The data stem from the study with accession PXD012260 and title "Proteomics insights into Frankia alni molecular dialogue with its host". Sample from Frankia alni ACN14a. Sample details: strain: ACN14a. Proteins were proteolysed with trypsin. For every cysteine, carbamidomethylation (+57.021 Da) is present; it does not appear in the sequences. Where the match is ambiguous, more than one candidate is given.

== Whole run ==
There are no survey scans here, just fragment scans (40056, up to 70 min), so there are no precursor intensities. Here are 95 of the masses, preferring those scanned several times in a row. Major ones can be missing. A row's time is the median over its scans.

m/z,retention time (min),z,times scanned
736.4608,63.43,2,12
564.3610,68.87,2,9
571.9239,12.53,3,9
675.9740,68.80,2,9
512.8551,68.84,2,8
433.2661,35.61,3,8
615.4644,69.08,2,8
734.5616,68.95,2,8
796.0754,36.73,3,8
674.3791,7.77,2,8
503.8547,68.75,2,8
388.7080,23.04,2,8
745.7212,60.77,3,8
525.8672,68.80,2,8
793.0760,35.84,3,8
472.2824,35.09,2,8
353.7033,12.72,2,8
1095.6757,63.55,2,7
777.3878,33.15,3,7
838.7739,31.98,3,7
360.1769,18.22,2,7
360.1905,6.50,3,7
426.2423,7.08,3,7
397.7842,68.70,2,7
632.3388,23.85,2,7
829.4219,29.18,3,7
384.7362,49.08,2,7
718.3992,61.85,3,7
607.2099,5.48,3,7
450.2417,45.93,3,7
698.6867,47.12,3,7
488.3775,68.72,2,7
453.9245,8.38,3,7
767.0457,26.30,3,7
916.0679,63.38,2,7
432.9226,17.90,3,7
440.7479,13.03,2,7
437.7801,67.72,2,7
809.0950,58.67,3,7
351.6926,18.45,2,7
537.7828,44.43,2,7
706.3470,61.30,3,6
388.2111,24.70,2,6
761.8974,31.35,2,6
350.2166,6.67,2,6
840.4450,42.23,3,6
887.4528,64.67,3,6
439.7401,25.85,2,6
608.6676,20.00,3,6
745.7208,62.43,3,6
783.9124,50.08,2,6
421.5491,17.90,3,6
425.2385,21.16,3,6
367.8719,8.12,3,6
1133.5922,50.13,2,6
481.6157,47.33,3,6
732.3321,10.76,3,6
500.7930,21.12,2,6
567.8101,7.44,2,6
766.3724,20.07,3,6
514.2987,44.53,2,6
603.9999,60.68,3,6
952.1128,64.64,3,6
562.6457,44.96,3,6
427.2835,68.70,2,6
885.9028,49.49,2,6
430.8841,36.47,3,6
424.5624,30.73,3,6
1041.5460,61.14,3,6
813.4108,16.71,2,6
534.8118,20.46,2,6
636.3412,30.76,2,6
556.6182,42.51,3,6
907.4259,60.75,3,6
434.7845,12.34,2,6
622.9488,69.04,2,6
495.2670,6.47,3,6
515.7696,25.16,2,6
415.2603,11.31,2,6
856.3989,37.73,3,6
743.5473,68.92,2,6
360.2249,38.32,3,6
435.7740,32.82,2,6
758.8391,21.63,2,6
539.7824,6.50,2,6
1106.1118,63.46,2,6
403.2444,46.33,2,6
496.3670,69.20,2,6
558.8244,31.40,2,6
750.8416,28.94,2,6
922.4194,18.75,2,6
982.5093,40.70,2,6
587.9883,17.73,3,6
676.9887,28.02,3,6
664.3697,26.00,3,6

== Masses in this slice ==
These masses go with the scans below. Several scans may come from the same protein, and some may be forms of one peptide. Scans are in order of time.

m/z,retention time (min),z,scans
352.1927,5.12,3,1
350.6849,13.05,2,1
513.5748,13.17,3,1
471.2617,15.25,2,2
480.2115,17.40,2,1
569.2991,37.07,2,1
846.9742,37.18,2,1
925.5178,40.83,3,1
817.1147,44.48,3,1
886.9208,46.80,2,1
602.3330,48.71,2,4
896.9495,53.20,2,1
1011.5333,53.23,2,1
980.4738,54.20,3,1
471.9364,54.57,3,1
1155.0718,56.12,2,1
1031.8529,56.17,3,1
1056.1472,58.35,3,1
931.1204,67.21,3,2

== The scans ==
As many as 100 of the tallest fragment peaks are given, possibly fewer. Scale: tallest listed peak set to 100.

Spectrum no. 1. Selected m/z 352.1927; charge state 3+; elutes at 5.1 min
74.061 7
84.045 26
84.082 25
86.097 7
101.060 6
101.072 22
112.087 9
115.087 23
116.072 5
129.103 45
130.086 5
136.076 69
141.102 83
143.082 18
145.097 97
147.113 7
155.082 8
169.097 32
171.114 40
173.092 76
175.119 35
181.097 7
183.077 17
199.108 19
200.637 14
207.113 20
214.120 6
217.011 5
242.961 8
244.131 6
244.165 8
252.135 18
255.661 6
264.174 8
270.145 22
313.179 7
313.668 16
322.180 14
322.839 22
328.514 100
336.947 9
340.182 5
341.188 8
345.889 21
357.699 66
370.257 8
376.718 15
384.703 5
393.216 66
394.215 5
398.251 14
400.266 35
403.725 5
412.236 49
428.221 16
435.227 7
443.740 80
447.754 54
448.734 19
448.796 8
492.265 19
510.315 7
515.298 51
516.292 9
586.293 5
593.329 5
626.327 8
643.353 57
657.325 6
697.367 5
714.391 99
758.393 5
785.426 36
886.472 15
Leading candidate: APTAAQDRPK
Probability correct: 0.99
Ion assignments:
328.514: y(9)³⁺
714.391: y(6)
145.097: internal-TA-CO
141.102: a(2)
443.740: y(8)²⁺
173.092: internal-TA
393.216: y(7)²⁺
357.699: y(6)²⁺
643.353: y(5)
515.298: y(4)
129.103: y(1)-H2O
171.114: internal-PT-CO
785.426: y(7)
400.266: y(3)
169.097: b(2)
84.045: Q-NH3 immonium
84.082: K-NH3 immonium
115.087: internal-AA-CO
270.145: b(3)
101.072: Q immonium
199.108: internal-PT
492.265: y(9)²⁺
252.135: b(3)-H2O
143.082: internal-AA
313.668: y(5)-NH3²⁺
886.472: y(8)
200.637: y(3)²⁺
322.180: y(5)²⁺
112.087: R-NH3 immonium
626.327: y(5)-NH3
244.165: y(2)
155.082: internal-TA-H2O
181.097: internal-PT-H2O
313.179: y(5)-H2O²⁺
435.227: y(8)-NH3²⁺
74.061: y(1)²⁺
147.113: y(1)
244.131: internal-TAA
697.367: y(6)-NH3
384.703: y(7)-NH3²⁺
130.086: y(1)-NH3

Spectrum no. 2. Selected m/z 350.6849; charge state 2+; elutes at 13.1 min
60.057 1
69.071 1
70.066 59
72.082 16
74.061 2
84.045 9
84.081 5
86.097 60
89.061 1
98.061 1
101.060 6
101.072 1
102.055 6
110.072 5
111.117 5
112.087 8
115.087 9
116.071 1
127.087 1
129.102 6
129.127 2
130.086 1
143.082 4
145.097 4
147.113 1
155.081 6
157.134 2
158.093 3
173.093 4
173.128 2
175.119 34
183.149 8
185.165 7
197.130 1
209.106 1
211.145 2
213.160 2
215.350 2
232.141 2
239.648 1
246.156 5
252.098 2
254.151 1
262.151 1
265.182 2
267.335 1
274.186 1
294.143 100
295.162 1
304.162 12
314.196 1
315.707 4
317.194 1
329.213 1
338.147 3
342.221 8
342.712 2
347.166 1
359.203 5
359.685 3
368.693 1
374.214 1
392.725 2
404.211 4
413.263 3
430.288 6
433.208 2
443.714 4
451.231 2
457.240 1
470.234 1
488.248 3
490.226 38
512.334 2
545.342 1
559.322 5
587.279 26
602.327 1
Leading candidate: no confident match

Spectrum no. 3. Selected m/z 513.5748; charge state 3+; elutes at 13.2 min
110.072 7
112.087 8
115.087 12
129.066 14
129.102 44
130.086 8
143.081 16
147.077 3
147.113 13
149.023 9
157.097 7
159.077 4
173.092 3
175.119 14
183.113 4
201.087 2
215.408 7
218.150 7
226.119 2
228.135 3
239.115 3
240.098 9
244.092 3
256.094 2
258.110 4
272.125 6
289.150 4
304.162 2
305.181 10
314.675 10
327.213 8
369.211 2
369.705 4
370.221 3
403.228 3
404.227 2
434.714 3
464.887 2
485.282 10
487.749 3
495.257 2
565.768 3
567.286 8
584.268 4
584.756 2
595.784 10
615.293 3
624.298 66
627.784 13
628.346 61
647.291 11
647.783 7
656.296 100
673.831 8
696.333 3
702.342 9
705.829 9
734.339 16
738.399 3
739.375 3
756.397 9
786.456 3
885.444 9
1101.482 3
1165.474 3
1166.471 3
Leading candidate: AGVGSEEM[Oxidation]RATESAK
Probability correct: 0.99
Ion assignments:
656.296: y(12)²⁺
624.298: y(12)-CH4SO²⁺
129.102: y(1)-H2O
734.339: y(14)²⁺
129.066: b(2)
627.784: y(11)²⁺
147.113: y(1)
647.291: y(12)-H2O²⁺
305.181: y(3)
595.784: y(11)-CH4SO²⁺
705.829: y(13)²⁺
702.342: y(14)-CH4SO²⁺
673.831: y(13)-CH4SO²⁺
130.086: y(1)-NH3
112.087: R-NH3 immonium
647.783: y(12)-NH3²⁺
218.150: y(2)
584.268: y(10)²⁺
228.135: b(3)
Looks chimeric with: AAEQPQVER (2+), giving b(2) 143.081, y(1) 175.119, b(3) 272.125, y(2) 304.162, y(3) 403.228, y(6) 756.397, y(7) 885.444

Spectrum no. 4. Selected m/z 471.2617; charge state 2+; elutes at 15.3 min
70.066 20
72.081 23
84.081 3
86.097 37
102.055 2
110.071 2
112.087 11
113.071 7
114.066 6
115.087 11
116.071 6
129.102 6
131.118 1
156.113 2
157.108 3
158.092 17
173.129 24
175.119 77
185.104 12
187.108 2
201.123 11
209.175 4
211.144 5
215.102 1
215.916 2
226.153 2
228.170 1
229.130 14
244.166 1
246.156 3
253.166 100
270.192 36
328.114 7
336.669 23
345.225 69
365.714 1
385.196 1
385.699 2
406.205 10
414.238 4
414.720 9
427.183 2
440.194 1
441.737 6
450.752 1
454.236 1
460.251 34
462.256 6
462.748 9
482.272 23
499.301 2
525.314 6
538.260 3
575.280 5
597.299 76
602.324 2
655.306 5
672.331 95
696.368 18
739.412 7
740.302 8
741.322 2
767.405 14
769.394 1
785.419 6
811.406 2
Leading candidate: IRPDDVAR
Probability correct: 0.99
Ion assignments:
253.166: b(2)-NH3
672.331: y(6)
175.119: y(1)
597.299: b(5)
345.225: y(3)
86.097: L/I immonium
270.192: b(2)
460.251: y(4)
72.081: V immonium
482.272: b(4)
336.669: y(6)²⁺
70.066: P immonium
696.368: b(6)
158.092: y(1)-NH3
229.130: y(2)-NH3
767.405: b(7)
112.087: R-NH3 immonium
406.205: y(7)-NH3²⁺
462.748: precursor-NH3²⁺
414.720: y(7)²⁺
739.412: a(7)
328.114: internal-PDD
462.256: precursor-H2O²⁺
575.280: y(5)
655.306: y(6)-NH3
246.156: y(2)
157.108: y(1)-H2O
811.406: y(7)-NH3
187.108: internal-DV-CO
427.183: internal-PDDV
215.102: internal-DV

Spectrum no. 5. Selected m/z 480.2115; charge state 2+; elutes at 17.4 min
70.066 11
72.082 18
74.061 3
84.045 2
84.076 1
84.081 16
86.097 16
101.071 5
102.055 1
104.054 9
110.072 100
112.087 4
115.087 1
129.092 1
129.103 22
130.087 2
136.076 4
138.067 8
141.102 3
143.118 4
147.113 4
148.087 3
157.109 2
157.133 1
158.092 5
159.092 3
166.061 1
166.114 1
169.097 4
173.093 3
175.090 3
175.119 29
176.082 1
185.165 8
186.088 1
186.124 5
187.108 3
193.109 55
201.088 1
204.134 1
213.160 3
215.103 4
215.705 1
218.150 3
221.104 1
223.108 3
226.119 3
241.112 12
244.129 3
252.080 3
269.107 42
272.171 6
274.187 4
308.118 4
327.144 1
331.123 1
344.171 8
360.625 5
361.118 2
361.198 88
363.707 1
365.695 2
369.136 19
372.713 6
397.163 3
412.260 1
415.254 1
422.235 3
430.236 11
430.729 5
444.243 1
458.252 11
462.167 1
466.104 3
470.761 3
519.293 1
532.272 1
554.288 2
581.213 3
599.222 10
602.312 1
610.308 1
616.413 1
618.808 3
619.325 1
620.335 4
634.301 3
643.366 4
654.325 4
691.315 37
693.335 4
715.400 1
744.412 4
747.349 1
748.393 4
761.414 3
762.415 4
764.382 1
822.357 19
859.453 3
Leading candidate: HMGASDWR
Probability correct: 0.99
Ion assignments:
110.072: H immonium
361.198: y(2)
269.107: b(2)
691.315: y(6)
175.119: y(1)
822.357: y(7)
241.112: a(2)
599.222: b(6)
104.054: M immonium
344.171: y(2)-NH3
158.092: y(1)-NH3
112.087: R-NH3 immonium
308.118: b(3)-H2O
159.092: W immonium
397.163: b(4)
581.213: b(6)-H2O
157.109: y(1)-H2O
331.123: internal-GASD

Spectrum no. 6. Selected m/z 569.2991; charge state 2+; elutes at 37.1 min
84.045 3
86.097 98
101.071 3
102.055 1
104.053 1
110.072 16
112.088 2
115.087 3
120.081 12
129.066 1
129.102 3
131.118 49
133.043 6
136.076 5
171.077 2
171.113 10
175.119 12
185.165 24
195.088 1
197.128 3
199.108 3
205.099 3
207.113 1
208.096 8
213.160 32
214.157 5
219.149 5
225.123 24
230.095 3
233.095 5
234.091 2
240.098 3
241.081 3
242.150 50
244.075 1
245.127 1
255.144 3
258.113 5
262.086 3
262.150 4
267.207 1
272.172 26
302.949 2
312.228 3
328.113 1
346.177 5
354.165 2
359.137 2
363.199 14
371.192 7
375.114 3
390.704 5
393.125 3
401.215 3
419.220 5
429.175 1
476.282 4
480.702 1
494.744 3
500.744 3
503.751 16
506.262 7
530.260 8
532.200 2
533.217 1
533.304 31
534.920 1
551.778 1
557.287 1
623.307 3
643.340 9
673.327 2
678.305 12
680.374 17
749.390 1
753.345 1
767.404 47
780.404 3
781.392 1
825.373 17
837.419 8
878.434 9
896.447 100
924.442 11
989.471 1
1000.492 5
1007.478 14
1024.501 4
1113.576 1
Leading candidate: LQESFGLTSR
Probability correct: 0.99
Ion assignments:
896.447: y(8)
86.097: L/I immonium
242.150: b(2)
767.404: y(7)
533.304: y(5)
225.123: b(2)-NH3
680.374: y(6)
503.751: y(9)-H2O²⁺
363.199: y(3)
1007.478: y(9)-NH3
175.119: y(1)
120.081: F immonium
171.113: internal-GL
878.434: y(8)-H2O
371.192: b(3)
214.157: a(2)
476.282: y(4)
262.150: y(2)
1024.501: y(9)
84.045: E-H2O immonium
205.099: internal-FG
101.071: Q immonium
112.088: R-NH3 immonium
354.165: b(3)-NH3
102.055: E immonium
245.127: y(2)-NH3
749.390: y(7)-H2O

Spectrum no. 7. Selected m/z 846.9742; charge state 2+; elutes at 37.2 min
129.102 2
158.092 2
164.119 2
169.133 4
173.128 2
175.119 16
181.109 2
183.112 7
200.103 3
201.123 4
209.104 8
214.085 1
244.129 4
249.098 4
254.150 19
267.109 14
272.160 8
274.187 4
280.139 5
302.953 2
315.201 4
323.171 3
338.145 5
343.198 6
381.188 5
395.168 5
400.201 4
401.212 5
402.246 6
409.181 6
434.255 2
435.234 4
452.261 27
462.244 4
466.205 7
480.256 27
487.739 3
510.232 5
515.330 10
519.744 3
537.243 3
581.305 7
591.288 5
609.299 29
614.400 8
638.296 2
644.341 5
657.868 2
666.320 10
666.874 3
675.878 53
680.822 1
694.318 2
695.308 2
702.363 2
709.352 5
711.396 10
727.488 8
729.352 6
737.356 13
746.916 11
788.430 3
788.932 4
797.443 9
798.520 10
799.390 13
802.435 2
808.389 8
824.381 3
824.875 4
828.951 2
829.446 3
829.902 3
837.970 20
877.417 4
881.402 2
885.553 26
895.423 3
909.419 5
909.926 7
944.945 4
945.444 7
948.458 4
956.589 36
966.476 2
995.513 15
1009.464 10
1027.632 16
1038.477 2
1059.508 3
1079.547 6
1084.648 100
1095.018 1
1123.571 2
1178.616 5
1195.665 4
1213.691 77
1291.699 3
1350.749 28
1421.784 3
Leading candidate: VTAAHEGAASALVLQVR
Probability correct: 0.99
Ion assignments:
1084.648: y(11)
1213.691: y(12)
675.878: y(13)²⁺
956.589: y(9)
609.299: b(6)
1350.749: y(13)
480.256: b(5)
452.261: a(5)
885.553: y(8)
837.970: precursor-H2O²⁺
254.150: b(3)-H2O
175.119: y(1)
1027.632: y(10)
267.109: internal-HE
737.356: b(8)
746.916: y(15)²⁺
711.396: y(14)²⁺
515.330: y(4)
666.320: b(7)
798.520: y(7)
797.443: y(16)²⁺
614.400: y(5)
808.389: b(9)
209.104: internal-AH
272.160: b(3)
727.488: y(6)
581.305: a(6)
183.112: b(2)-H2O
1079.547: b(12)
343.198: b(4)
409.181: internal-AAHE
402.246: y(3)
1178.616: b(13)
338.145: internal-AHE
280.139: internal-AAH
591.288: b(6)-H2O
381.188: internal-TAAH
395.168: internal-AHEG
877.417: b(10)-H2O
244.129: internal-TAA
462.244: b(5)-H2O
315.201: a(4)
274.187: y(2)
201.123: b(2)
249.098: internal-HE-H2O
788.932: y(16)-NH3²⁺
948.458: b(11)-H2O
1421.784: y(14)
666.874: y(13)-H2O²⁺
788.430: y(16)-H2O²⁺
895.423: b(10)
200.103: internal-GAA
1291.699: b(14)
181.109: internal-AH-CO
158.092: y(1)-NH3
173.128: a(2)

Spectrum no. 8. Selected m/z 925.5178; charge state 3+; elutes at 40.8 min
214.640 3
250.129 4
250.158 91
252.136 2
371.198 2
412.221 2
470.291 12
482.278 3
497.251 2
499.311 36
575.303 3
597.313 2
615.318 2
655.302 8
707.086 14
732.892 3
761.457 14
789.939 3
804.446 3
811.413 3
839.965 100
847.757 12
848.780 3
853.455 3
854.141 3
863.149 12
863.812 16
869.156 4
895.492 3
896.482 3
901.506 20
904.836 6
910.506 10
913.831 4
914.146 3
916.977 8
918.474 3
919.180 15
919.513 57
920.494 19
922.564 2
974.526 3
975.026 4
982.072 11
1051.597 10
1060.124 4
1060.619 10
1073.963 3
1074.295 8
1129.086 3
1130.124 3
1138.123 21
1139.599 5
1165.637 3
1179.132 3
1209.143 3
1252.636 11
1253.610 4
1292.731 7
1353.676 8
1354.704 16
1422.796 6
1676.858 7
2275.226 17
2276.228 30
Leading candidate: APTAAQDRPKTDIVIQEIVIDRRPA via the M+1 peak
Probability correct: 0.90
Ion assignments:
250.158: y(4)²⁺
919.513: precursor-NH3³⁺
499.311: y(4)
2276.228: b(21) 13C
1138.123: b(21)²⁺
901.506: y(24)³⁺
2275.226: b(21)
919.180: precursor-H2O³⁺
761.457: y(13)²⁺
470.291: y(8)²⁺
1252.636: b(12)
982.072: y(17)²⁺
1060.619: y(18)²⁺ 13C
1051.597: y(9)-NH3
655.302: b(7)
1292.731: y(11)-NH3
1060.124: y(18)²⁺
975.026: b(18)²⁺ 13C
869.156: y(23)³⁺
811.413: b(8)
482.278: y(4)-NH3
853.455: b(16)²⁺
732.892: b(14)²⁺
974.526: b(18)²⁺
922.564: y(8)-NH3
597.313: y(5)-NH3
252.136: b(3)-H2O
412.221: b(5)

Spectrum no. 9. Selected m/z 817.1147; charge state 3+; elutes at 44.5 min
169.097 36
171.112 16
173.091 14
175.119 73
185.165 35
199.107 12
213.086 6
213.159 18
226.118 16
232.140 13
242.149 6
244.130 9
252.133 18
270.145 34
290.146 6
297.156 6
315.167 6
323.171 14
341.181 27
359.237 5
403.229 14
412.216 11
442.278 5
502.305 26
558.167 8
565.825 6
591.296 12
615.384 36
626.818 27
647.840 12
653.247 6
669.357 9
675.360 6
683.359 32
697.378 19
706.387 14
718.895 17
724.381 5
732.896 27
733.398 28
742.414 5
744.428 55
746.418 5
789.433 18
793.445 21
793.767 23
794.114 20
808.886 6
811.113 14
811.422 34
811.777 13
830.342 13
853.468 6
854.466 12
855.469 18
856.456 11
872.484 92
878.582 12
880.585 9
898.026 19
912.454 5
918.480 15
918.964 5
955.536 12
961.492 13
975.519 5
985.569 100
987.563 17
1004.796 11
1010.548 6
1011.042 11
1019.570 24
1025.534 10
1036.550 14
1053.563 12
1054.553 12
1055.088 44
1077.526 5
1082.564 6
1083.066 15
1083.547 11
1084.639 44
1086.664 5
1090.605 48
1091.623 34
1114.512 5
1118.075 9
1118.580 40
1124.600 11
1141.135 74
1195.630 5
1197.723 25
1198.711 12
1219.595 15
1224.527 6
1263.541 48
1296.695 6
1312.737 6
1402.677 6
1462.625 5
Relative to scan 1, this peptide measures about 1394.77 Da heavier. The peaks in common include scan 1's b(2) and b(3). Shifted by that mass, divided by the ion's charge: scan 1's y(3)²⁺ to 898.026 (y(15)²⁺ here), y(5)²⁺ to 1019.570 (y(17)²⁺ here), y(6)²⁺ to 1055.088 (y(18)²⁺ here), y(7)²⁺ to 1090.605 (y(19)²⁺ here), y(8)²⁺ to 1141.135 (y(20)²⁺ here).
Leading candidate: APTAAQDRPKTDIVIQEIVIDR
Probability correct: 0.99
Ion assignments:
985.569: y(8)
872.484: y(7)
1141.135: y(20)²⁺
175.119: y(1)
744.428: y(6)
1090.605: y(19)²⁺
1055.088: y(18)²⁺
1084.639: y(9)
169.097: b(2)
615.384: y(5)
185.165: internal-IV-CO
270.145: b(3)
683.359: b(13)²⁺
733.398: b(14)²⁺ 13C
732.896: b(14)²⁺
626.818: b(12)²⁺
341.181: b(4)
502.305: y(4)
1197.723: y(10)
1019.570: y(17)²⁺
793.445: y(21)³⁺
898.026: y(15)²⁺
213.159: internal-IV
789.433: b(15)²⁺
252.133: b(3)-H2O
171.112: internal-PT-CO
173.091: internal-TA
1036.550: b(10)
323.171: b(4)-H2O
811.113: precursor-H2O³⁺
403.229: y(3)
199.107: internal-PT
854.466: y(7)-H2O
955.536: y(16)²⁺
412.216: b(5)
290.146: y(2)
1312.737: y(11)
853.468: b(16)²⁺
242.149: a(3)
724.381: b(14)-NH3²⁺
Looks chimeric with: SGVAVEDYQLEPVAR (2+), giving b(3) 244.130, b(4) 315.167, y(4) 442.278, y(10) 1219.595

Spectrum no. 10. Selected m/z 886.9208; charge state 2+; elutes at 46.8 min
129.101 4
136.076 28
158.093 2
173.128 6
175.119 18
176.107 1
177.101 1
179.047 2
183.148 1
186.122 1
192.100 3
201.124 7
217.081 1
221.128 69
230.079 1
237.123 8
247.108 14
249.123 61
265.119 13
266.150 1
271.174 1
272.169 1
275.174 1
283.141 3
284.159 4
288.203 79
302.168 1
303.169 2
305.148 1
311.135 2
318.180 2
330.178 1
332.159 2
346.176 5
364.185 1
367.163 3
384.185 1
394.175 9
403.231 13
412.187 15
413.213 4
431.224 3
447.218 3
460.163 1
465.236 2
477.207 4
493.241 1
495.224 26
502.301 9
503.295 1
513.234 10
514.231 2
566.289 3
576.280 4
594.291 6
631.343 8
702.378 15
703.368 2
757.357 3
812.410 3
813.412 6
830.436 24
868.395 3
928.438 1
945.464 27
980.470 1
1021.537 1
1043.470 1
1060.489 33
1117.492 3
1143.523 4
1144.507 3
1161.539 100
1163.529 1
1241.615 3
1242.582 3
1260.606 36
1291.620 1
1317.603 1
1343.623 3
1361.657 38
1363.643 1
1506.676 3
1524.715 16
Leading candidate: TFYTVTDDQAEVDIR
Probability correct: 0.99
Ion assignments:
1161.539: y(10)
288.203: y(2)
221.128: a(2)
249.123: b(2)
1361.657: y(12)
1260.606: y(11)
1060.489: y(9)
136.076: Y immonium
945.464: y(8)
495.224: b(4)-H2O
830.436: y(7)
175.119: y(1)
1524.715: y(13)
412.187: b(3)
702.378: y(6)
247.108: internal-YT-H2O
403.231: y(3)
265.119: internal-YT
513.234: b(4)
394.175: b(3)-H2O
502.301: y(4)
237.123: internal-YT-CO
631.343: y(5)
201.124: internal-TV
813.412: y(7)-NH3
173.128: internal-TV-CO
594.291: b(5)-H2O
346.176: internal-YTV-H2O
1143.523: y(10)-H2O
284.159: internal-TVT-H2O
1144.507: y(10)-NH3
158.093: y(1)-NH3
465.236: internal-YTVT
302.168: internal-TVT
364.185: internal-YTV
271.174: y(2)-NH3
928.438: y(8)-NH3
1043.470: y(9)-NH3
217.081: internal-TD

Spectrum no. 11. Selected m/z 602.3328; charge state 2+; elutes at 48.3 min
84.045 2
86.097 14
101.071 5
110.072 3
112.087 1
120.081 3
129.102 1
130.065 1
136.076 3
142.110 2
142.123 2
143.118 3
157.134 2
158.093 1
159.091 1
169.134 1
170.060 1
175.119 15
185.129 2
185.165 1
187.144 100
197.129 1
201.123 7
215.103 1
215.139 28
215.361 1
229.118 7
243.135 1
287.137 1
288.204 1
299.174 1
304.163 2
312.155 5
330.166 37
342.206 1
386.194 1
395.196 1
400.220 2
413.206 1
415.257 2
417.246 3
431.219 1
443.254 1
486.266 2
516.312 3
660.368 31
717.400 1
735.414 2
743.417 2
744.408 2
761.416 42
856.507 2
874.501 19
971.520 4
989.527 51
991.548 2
Leading candidate: TLDLTGSVLER
Probability correct: 0.99
Ion assignments:
187.144: a(2)
989.527: y(9)
761.416: y(7)
330.166: b(3)
660.368: y(6)
215.139: b(2)
874.501: y(8)
175.119: y(1)
86.097: L/I immonium
201.123: internal-LD-CO
229.118: internal-LD
312.155: b(3)-H2O
971.520: y(9)-H2O
417.246: y(3)
516.312: y(4)
400.220: y(3)-NH3
415.257: a(4)
486.266: y(9)-H2O²⁺
304.163: y(2)
84.045: E-H2O immonium
443.254: b(4)
158.093: y(1)-NH3
243.135: internal-LE
287.137: y(2)-NH3
197.129: b(2)-H2O
112.087: R-NH3 immonium

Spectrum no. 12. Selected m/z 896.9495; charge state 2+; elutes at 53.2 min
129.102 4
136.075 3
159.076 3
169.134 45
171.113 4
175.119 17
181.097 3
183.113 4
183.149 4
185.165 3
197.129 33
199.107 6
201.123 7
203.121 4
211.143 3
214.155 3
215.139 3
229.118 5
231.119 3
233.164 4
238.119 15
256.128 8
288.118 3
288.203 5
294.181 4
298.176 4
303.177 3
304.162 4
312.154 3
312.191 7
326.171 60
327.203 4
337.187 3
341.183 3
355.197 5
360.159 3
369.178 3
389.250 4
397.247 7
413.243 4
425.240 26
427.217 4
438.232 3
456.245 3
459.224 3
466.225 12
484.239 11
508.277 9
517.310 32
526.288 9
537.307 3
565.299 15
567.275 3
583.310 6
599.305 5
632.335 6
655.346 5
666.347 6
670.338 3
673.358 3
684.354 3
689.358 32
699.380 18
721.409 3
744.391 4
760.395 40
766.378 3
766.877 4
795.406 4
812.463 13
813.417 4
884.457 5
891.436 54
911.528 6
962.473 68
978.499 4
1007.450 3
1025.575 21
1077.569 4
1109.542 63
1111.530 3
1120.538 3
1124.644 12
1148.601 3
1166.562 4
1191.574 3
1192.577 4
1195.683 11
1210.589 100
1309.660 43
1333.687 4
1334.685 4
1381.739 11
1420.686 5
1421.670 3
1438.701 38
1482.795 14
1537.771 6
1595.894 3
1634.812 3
Leading candidate: GTPVEVTFAMAGDQTIR
Probability correct: 0.99
Ion assignments:
1210.589: y(11)
962.473: y(9)
1109.542: y(10)
326.171: internal-PVE
891.436: y(8)
169.134: internal-PV-CO
1309.660: y(12)
760.395: y(7)
1438.701: y(13)
197.129: internal-PV
517.310: y(4)
689.358: y(6)
425.240: internal-PVEV
175.119: y(1)
565.299: b(6)-H2O
238.119: b(3)-H2O
466.225: b(5)-H2O
484.239: b(5)
526.288: internal-PVEVT
256.128: b(3)
201.123: internal-VT
632.335: y(5)
1537.771: y(14)
583.310: b(6)
666.347: b(7)-H2O
884.457: b(9)-H2O
229.118: internal-VE
355.197: b(4)
1420.686: y(13)-H2O
288.203: y(2)
389.250: y(3)
298.176: internal-TPV
427.217: internal-TPVE
813.417: b(8)-H2O
1192.577: y(11)-H2O
327.203: a(4)
183.113: internal-VT-H2O
673.358: internal-PVEVTF
1634.812: y(15)
215.139: internal-TI
456.245: a(5)
684.354: b(7)
1421.670: y(13)-NH3
159.076: b(2)
337.187: b(4)-H2O
Looks chimeric with: TPITADAVNVLPVAEAGR (2+), giving b(2) 199.107, y(3) 303.177, b(3) 312.191, b(4) 413.243, b(6) 599.305, b(7) 670.338, y(7) 699.380, y(8) 812.463, y(9) 911.528, y(10) 1025.575, y(11) 1124.644, y(12) 1195.683, y(14) 1381.739, y(15) 1482.795

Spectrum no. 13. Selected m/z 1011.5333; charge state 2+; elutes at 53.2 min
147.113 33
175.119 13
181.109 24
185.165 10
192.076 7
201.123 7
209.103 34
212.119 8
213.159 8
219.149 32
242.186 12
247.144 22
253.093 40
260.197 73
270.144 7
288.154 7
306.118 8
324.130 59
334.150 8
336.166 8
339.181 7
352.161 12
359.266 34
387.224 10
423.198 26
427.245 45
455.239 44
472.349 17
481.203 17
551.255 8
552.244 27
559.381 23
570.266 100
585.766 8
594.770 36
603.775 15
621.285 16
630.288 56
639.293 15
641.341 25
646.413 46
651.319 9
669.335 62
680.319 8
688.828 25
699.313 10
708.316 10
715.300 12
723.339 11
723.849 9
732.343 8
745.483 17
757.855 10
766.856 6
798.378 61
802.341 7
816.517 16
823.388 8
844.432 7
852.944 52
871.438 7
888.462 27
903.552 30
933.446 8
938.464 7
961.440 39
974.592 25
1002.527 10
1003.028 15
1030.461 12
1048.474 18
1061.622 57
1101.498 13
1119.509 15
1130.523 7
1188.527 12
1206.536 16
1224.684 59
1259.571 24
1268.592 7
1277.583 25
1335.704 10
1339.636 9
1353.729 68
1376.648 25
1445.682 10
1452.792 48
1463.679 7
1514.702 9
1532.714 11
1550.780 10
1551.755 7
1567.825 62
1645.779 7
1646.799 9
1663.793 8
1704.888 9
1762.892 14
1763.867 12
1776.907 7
Leading candidate: FVAHDVEYSASAVSSLVLK
Probability correct: 0.99
Ion assignments:
570.266: b(5)
260.197: y(2)
1353.729: y(13)
1567.825: y(15)
669.335: b(6)
798.378: b(7)
1224.684: y(12)
324.130: internal-AHD
1061.622: y(11)
630.288: b(12)-H2O²⁺
852.944: y(16)²⁺
1452.792: y(14)
646.413: y(6)
427.245: a(4)
455.239: b(4)
253.093: internal-HD
961.440: b(8)
594.770: b(11)-H2O²⁺
359.266: y(3)
209.103: internal-AH
147.113: y(1)
219.149: a(2)
903.552: y(9)
888.462: y(17)²⁺
423.198: internal-VAHD
974.592: y(10)
641.341: a(6)
688.828: b(13)²⁺
1277.583: b(12)
1376.648: b(13)
181.109: internal-AH-CO
1259.571: b(12)-H2O
559.381: y(5)
247.144: b(2)
1048.474: b(9)
472.349: y(4)
481.203: internal-HDVE
745.483: y(7)
816.517: y(8)
1206.536: b(11)
1003.028: precursor-H2O²⁺ 13C
603.775: b(11)²⁺
1119.509: b(10)
639.293: b(12)²⁺
1101.498: b(10)-H2O
242.186: y(2)-H2O
352.161: internal-HDV
1188.527: b(11)-H2O
1030.461: b(9)-H2O
1532.714: b(15)-H2O
723.339: b(14)-H2O²⁺
387.224: internal-VSSL
1002.527: precursor-H2O²⁺
1335.704: y(13)-H2O
185.165: internal-LV-CO
1550.780: y(15)-NH3
1704.888: y(16)
651.319: b(6)-H2O
213.159: internal-LV
732.343: b(14)²⁺
551.255: b(10)-H2O²⁺
1663.793: b(16)
933.446: a(8)
1645.779: b(16)-H2O
270.144: internal-SSL-H2O
844.432: y(16)-NH3²⁺
1463.679: b(14)
288.154: internal-SSL
201.123: internal-SL
766.856: b(15)-H2O²⁺

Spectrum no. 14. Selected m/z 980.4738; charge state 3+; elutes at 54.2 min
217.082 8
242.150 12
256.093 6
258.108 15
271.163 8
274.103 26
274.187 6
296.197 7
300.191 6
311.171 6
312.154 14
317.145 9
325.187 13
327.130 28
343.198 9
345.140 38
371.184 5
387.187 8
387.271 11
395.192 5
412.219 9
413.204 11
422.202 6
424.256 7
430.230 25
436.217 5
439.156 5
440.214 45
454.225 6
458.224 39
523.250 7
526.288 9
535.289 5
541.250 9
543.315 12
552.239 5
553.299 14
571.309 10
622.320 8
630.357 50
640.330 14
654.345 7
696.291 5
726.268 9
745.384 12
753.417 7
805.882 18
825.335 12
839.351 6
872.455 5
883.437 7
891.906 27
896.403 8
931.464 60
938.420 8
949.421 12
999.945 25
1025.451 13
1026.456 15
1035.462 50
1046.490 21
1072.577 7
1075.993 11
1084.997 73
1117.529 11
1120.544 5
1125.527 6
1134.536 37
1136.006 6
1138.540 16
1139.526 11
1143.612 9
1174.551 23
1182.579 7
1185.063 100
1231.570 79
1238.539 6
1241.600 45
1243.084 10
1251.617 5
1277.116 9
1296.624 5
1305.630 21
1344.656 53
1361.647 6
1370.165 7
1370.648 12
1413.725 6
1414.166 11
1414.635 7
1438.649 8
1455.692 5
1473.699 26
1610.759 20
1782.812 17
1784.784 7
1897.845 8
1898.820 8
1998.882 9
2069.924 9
Leading candidate: LSEGAITVVATDGDHELGGADWDNELVR
Probability correct: 0.99
Ion assignments:
1185.063: y(22)²⁺
1231.570: y(11)
1084.997: y(20)²⁺
931.464: y(7)
1344.656: y(12)
630.357: y(5)
1035.462: y(19)²⁺
1241.600: y(23)²⁺
440.214: b(5)-H2O
458.224: b(5)
345.140: internal-SEGA
1134.536: y(21)²⁺
891.906: y(16)²⁺
1473.699: y(13)
274.103: internal-SEG
999.945: y(18)²⁺
430.230: a(5)
1174.551: y(10)
1305.630: y(25)²⁺
1046.490: y(8)
1610.759: y(14)
805.882: y(14)²⁺
1782.812: y(16)
1026.456: y(19)-H2O²⁺
258.108: internal-EGA
312.154: b(3)-H2O
553.299: b(6)-H2O
745.384: y(6)
543.315: a(6)
242.150: internal-GAI
949.421: y(17)²⁺
387.271: y(3)
1117.529: y(9)
1075.993: y(20)-H2O²⁺
571.309: b(6)
2069.924: y(19)
343.198: internal-GAIT
1998.882: y(18)
1277.116: y(24)²⁺
217.082: internal-SE
1897.845: y(17)
387.187: b(4)
753.417: b(8)-H2O
654.345: b(7)-H2O
883.437: b(18)²⁺
256.093: internal-SEG-H2O
274.187: y(2)
1361.647: y(26)-NH3²⁺
300.191: internal-TVV
1125.527: y(21)-H2O²⁺
1455.692: y(13)-H2O
1296.624: y(25)-H2O²⁺
439.156: internal-GDHE

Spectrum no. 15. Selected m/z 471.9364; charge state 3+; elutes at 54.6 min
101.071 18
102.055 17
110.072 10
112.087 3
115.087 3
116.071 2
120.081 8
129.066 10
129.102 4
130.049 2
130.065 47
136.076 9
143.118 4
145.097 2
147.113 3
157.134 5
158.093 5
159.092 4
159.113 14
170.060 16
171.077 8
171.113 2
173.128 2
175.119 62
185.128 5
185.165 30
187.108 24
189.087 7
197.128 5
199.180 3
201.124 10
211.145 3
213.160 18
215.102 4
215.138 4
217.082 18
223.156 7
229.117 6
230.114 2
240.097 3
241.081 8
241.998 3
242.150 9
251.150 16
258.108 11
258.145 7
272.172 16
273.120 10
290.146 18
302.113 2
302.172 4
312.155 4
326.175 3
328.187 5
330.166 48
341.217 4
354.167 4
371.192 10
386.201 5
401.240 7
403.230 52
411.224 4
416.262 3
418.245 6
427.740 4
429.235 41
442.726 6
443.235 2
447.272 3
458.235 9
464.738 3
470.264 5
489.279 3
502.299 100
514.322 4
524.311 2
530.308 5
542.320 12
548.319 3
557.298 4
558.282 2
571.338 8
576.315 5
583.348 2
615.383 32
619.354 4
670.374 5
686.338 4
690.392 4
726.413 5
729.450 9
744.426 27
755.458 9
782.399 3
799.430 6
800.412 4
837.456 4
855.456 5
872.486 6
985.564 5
Compared with scan 9, this peptide measures about 1035.53 Da lighter. Recurring here: scan 9's y(1), y(2), y(3), y(4), y(5), y(6), y(7) and y(8).
Leading candidate: TDIVIQEIVIDR
Probability correct: 0.99
Ion assignments:
502.299: y(4)
175.119: y(1)
403.230: y(3)
330.166: b(3)
429.235: b(4)
615.383: y(5)
185.165: internal-IV-CO
744.426: y(6)
213.160: internal-IV
290.146: y(2)
217.082: b(2)
101.071: Q immonium
102.055: E immonium
542.320: b(5)
258.108: internal-QE
273.120: y(2)-NH3
201.124: internal-DI-CO
371.192: internal-IQE
242.150: internal-IQ
189.087: a(2)
401.240: a(4)
872.486: y(7)
229.117: internal-DI
386.201: y(3)-NH3
158.093: y(1)-NH3
470.264: internal-VIQE
328.187: internal-DIV
726.413: y(6)-H2O
855.456: y(7)-NH3
985.564: y(8)
670.374: b(6)
427.740: y(7)-H2O²⁺
341.217: internal-VIQ
411.224: b(4)-H2O
312.155: b(3)-H2O
514.322: a(5)
302.172: a(3)
112.087: R-NH3 immonium
240.097: internal-QE-H2O
782.399: b(7)-NH3
524.311: b(5)-H2O
230.114: internal-QE-CO

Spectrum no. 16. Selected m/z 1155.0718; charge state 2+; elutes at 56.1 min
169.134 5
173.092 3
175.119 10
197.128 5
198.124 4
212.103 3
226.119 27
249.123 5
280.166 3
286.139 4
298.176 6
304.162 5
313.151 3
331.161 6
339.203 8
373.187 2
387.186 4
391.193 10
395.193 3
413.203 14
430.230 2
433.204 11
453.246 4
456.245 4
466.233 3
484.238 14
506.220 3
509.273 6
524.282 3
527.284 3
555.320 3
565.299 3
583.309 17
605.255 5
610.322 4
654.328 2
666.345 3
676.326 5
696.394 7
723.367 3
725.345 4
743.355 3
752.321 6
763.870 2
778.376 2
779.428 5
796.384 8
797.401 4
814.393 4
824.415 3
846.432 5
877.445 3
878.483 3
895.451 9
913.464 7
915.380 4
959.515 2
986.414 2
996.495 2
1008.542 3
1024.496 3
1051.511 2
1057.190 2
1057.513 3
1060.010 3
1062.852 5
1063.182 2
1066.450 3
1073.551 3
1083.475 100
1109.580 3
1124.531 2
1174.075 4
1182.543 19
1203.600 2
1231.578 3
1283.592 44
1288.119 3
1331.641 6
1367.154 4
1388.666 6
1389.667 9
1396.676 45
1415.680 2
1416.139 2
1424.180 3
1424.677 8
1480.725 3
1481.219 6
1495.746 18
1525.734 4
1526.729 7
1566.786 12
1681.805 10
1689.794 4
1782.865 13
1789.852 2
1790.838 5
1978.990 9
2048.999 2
Leading candidate: ATGTPVTDAVITVPAYFGDEER
Probability correct: 0.99
Ion assignments:
1083.475: y(9)
1396.676: y(12)
1283.592: y(11)
1182.543: y(10)
1495.746: y(13)
583.309: internal-PVTDAV
413.203: internal-PVTD
484.238: internal-PVTDA
1782.865: y(16)
1566.786: y(14)
433.204: y(3)
175.119: y(1)
1681.805: y(15)
895.451: b(10)-H2O
1978.990: y(18)
796.384: b(9)-H2O
913.464: b(10)
298.176: internal-TPV
509.273: b(6)-H2O
752.321: y(6)
331.161: b(4)
169.134: internal-PV-CO
605.255: y(5)
304.162: y(2)
197.128: internal-PV
814.393: b(9)
286.139: internal-DAV
387.186: internal-VTDA
915.380: y(7)
610.322: b(7)-H2O
725.345: b(8)-H2O
527.284: b(6)
173.092: b(2)
280.166: internal-TPV-H2O
1109.580: b(12)-H2O
1008.542: b(11)-H2O
1066.450: y(9)-NH3
313.151: b(4)-H2O
212.103: b(3)-H2O
743.355: b(8)
986.414: y(8)
Looks chimeric with: EFPQLNASLDVEAGTVTYHGEENLGIAVDSER (3+), giving y(3) 391.193, y(4) 506.220, y(6) 676.326, y(8) 846.432, y(9) 959.515, y(12) 1331.641, y(13) 1388.666, y(14) 1525.734

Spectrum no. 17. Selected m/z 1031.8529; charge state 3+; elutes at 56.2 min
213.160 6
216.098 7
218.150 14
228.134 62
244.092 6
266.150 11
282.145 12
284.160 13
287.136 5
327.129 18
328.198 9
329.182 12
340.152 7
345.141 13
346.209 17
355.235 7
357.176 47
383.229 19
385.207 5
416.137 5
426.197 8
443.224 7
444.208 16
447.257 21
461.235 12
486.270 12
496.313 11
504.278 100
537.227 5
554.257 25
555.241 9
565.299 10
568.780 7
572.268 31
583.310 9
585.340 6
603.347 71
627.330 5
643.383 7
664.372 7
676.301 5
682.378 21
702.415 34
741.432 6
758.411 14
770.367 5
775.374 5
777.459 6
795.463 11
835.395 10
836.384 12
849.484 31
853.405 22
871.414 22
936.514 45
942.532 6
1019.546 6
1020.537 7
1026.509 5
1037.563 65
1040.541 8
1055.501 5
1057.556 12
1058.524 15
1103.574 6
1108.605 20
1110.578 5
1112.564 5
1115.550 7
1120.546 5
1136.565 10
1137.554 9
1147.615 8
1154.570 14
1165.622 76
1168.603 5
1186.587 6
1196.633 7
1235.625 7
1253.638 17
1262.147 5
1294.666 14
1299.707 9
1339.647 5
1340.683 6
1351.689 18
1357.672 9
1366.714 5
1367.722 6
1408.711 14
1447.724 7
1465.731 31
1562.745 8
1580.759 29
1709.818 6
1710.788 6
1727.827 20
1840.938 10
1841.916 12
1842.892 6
Leading candidate: NIESQPTTPSVVLFDGGGEGATSFVVGTQAK
Probability correct: 0.99
Ion assignments:
504.278: y(5)
1165.622: y(12)
603.347: y(6)
1037.563: y(10)
228.134: b(2)
357.176: b(3)
936.514: y(9)
702.415: y(7)
849.484: y(8)
572.268: b(5)
1465.731: y(16)
1580.759: y(17)
554.257: b(5)-H2O
871.414: b(8)
853.405: b(8)-H2O
447.257: y(4)
1727.827: y(18)
1108.605: y(11)
383.229: internal-PSVV
327.129: internal-ESQ-H2O
1351.689: y(14)
1253.638: b(12)
346.209: y(3)
444.208: b(4)
218.150: y(2)
1294.666: y(13)
1408.711: y(15)
1154.570: b(11)
345.141: internal-ESQ
284.160: internal-PSV
329.182: a(3)
486.270: y(5)-H2O
496.313: internal-PSVVL
266.150: internal-PSV-H2O
1136.565: b(11)-H2O
555.241: b(5)-NH3
583.310: y(12)²⁺
328.198: y(3)-H2O
1147.615: y(12)-H2O
426.197: b(4)-H2O
1562.745: y(17)-H2O
643.383: internal-PSVVLF
1447.724: y(16)-H2O
216.098: internal-SQ
1020.537: y(10)-NH3
340.152: b(3)-NH3
1235.625: b(12)-H2O
585.340: y(6)-H2O
244.092: internal-GGE
1709.818: y(18)-H2O
1367.722: b(13) 13C
1019.546: y(10)-H2O
213.160: internal-VL
1710.788: y(18)-NH3
1366.714: b(13)
1055.501: b(10)
287.136: internal-GTQ
385.207: internal-TPSV
770.367: b(7)

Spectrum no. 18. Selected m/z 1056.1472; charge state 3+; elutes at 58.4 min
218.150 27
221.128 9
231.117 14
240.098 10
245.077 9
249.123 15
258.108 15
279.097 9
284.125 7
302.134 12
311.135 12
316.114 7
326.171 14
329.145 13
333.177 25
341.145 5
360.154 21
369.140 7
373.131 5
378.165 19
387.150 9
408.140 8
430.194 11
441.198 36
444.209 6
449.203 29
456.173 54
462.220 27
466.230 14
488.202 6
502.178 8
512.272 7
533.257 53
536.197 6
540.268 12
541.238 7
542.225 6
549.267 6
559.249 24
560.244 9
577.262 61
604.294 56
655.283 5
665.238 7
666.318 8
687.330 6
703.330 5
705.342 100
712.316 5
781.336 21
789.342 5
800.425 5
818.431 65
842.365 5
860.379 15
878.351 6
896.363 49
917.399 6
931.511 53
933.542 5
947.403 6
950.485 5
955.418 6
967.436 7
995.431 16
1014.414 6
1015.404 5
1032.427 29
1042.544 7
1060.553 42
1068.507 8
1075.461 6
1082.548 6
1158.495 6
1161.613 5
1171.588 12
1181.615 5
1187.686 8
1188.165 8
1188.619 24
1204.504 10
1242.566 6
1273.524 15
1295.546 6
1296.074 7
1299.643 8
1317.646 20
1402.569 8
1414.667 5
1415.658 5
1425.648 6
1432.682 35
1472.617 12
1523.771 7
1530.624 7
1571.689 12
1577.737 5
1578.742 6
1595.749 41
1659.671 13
Leading candidate: FTEAQPDAGDPLDDVYDEQELLTAAEDAK
Probability correct: 0.99
Ion assignments:
705.342: y(7)
818.431: y(8)
577.262: b(5)
604.294: y(6)
456.173: internal-PDAGD
931.511: y(9)
533.257: y(5)
1060.553: y(10)
1595.749: y(14)
441.198: internal-DPLD
1432.682: y(13)
449.203: b(4)
1032.427: b(10)
218.150: y(2)
462.220: y(4)
333.177: y(3)
559.249: b(5)-H2O
1188.619: y(11)
360.154: b(3)-H2O
1317.646: y(12)
378.165: b(3)
258.108: internal-EQ
249.123: b(2)
860.379: b(8)
326.171: internal-DPL
329.145: internal-EAQ
302.134: internal-TEA
311.135: internal-EAQ-H2O
1472.617: b(14)
1571.689: b(15)
540.268: internal-PLDDV
1171.588: y(11)-NH3
430.194: internal-TEAQ
240.098: internal-EQ-H2O
245.077: internal-DE
279.097: internal-YD
221.128: a(2)
387.150: internal-EQE
502.178: internal-DEQE
408.140: internal-YDE
1299.643: y(12)-H2O
369.140: internal-EQE-H2O
284.125: internal-PDA
1042.544: y(10)-H2O
316.114: internal-AED
1014.414: b(10)-H2O
444.209: y(4)-H2O
1242.566: b(12)
687.330: y(7)-H2O
1578.742: y(14)-H2O 13C
536.197: internal-YDEQ
549.267: a(5)
917.399: b(9)
842.365: b(8)-H2O
1415.658: y(13)-NH3
341.145: internal-QPD
703.330: internal-PLDDVY
789.342: b(7)
1577.737: y(14)-H2O
1015.404: b(10)-NH3
1414.667: y(13)-H2O

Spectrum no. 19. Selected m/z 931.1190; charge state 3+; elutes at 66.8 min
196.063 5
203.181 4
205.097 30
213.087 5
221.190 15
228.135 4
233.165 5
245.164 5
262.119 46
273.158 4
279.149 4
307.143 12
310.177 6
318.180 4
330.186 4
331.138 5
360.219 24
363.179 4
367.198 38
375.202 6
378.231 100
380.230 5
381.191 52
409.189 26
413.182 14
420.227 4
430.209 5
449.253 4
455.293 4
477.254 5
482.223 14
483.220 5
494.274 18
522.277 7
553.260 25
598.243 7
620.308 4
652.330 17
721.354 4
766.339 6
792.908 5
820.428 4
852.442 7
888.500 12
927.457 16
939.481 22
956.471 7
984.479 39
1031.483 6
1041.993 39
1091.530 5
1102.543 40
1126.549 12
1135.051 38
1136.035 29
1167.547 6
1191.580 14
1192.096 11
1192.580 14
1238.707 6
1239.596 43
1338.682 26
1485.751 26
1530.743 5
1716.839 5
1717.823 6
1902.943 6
Leading candidate: unknown
Seems to contain ions of: GFGFISVDGGGPDVFVHYSSIVADGYK (3+), giving b(2) 205.097, b(3) 262.119, y(2) 310.177, y(3) 367.198, b(4) 409.189, y(4) 482.223, y(5) 553.260, y(6) 652.330, y(8) 852.442, y(9) 939.481, y(10) 1102.543, y(11) 1239.596

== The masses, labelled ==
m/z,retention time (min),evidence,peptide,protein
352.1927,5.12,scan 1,APTAAQDRPK,fkpA
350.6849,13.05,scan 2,unknown,-
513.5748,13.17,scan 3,AGVGSEEM[Oxidation]RATESAK,Uncharacterized protein (Q0RDF1)
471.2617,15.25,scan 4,IRPDDVAR,Uncharacterized protein (Q0RDF1)
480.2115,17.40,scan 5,HMGASDWR,Uncharacterized protein (Q0RDF1)
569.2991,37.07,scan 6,LQESFGLTSR,Uncharacterized protein (Q0RDF1)
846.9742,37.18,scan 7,VTAAHEGAASALVLQVR,Uncharacterized protein (Q0RDF1)
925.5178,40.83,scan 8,APTAAQDRPKTDIVIQEIVIDRRPA via the M+1 peak,fkpA
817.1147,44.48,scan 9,APTAAQDRPKTDIVIQEIVIDR,fkpA
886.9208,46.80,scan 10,TFYTVTDDQAEVDIR,Uncharacterized protein (Q0RDF1)
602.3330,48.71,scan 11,TLDLTGSVLER,Uncharacterized protein (Q0RDF1)
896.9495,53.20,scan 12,GTPVEVTFAMAGDQTIR,Uncharacterized protein (Q0RDF1)
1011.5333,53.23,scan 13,FVAHDVEYSASAVSSLVLK,Uncharacterized protein (Q0RDF1)
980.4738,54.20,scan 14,LSEGAITVVATDGDHELGGADWDNELVR,Uncharacterized protein (Q0RDF1)
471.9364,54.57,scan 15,TDIVIQEIVIDR,fkpA
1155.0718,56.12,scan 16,ATGTPVTDAVITVPAYFGDEER,Uncharacterized protein (Q0RDF1)
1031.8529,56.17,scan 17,NIESQPTTPSVVLFDGGGEGATSFVVGTQAK,Uncharacterized protein (Q0RDF1)
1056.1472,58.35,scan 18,FTEAQPDAGDPLDDVYDEQELLTAAEDAK,Uncharacterized protein (Q0RDF1)
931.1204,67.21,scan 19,unknown,-

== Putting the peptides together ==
- Scans 1, 8, 9 and 15: 4 peptides of Peptidyl-prolyl cis-trans isomerase (fkpA, Q0RB00). These scans cover residues 151-175 of its 175 residues.
- Scans 3, 4, 5, 6, 7, 10, 11, 12, 13, 14, 16, 17 and 18: 13 peptides of Uncharacterized protein (FRAAL5893, Q0RDF1). These scans cover residues 27-57, 62-69, 74-100, 109-130, 187-214, 220-248, 288-298, 326-335, 447-461 and 495-543 of its 551 residues.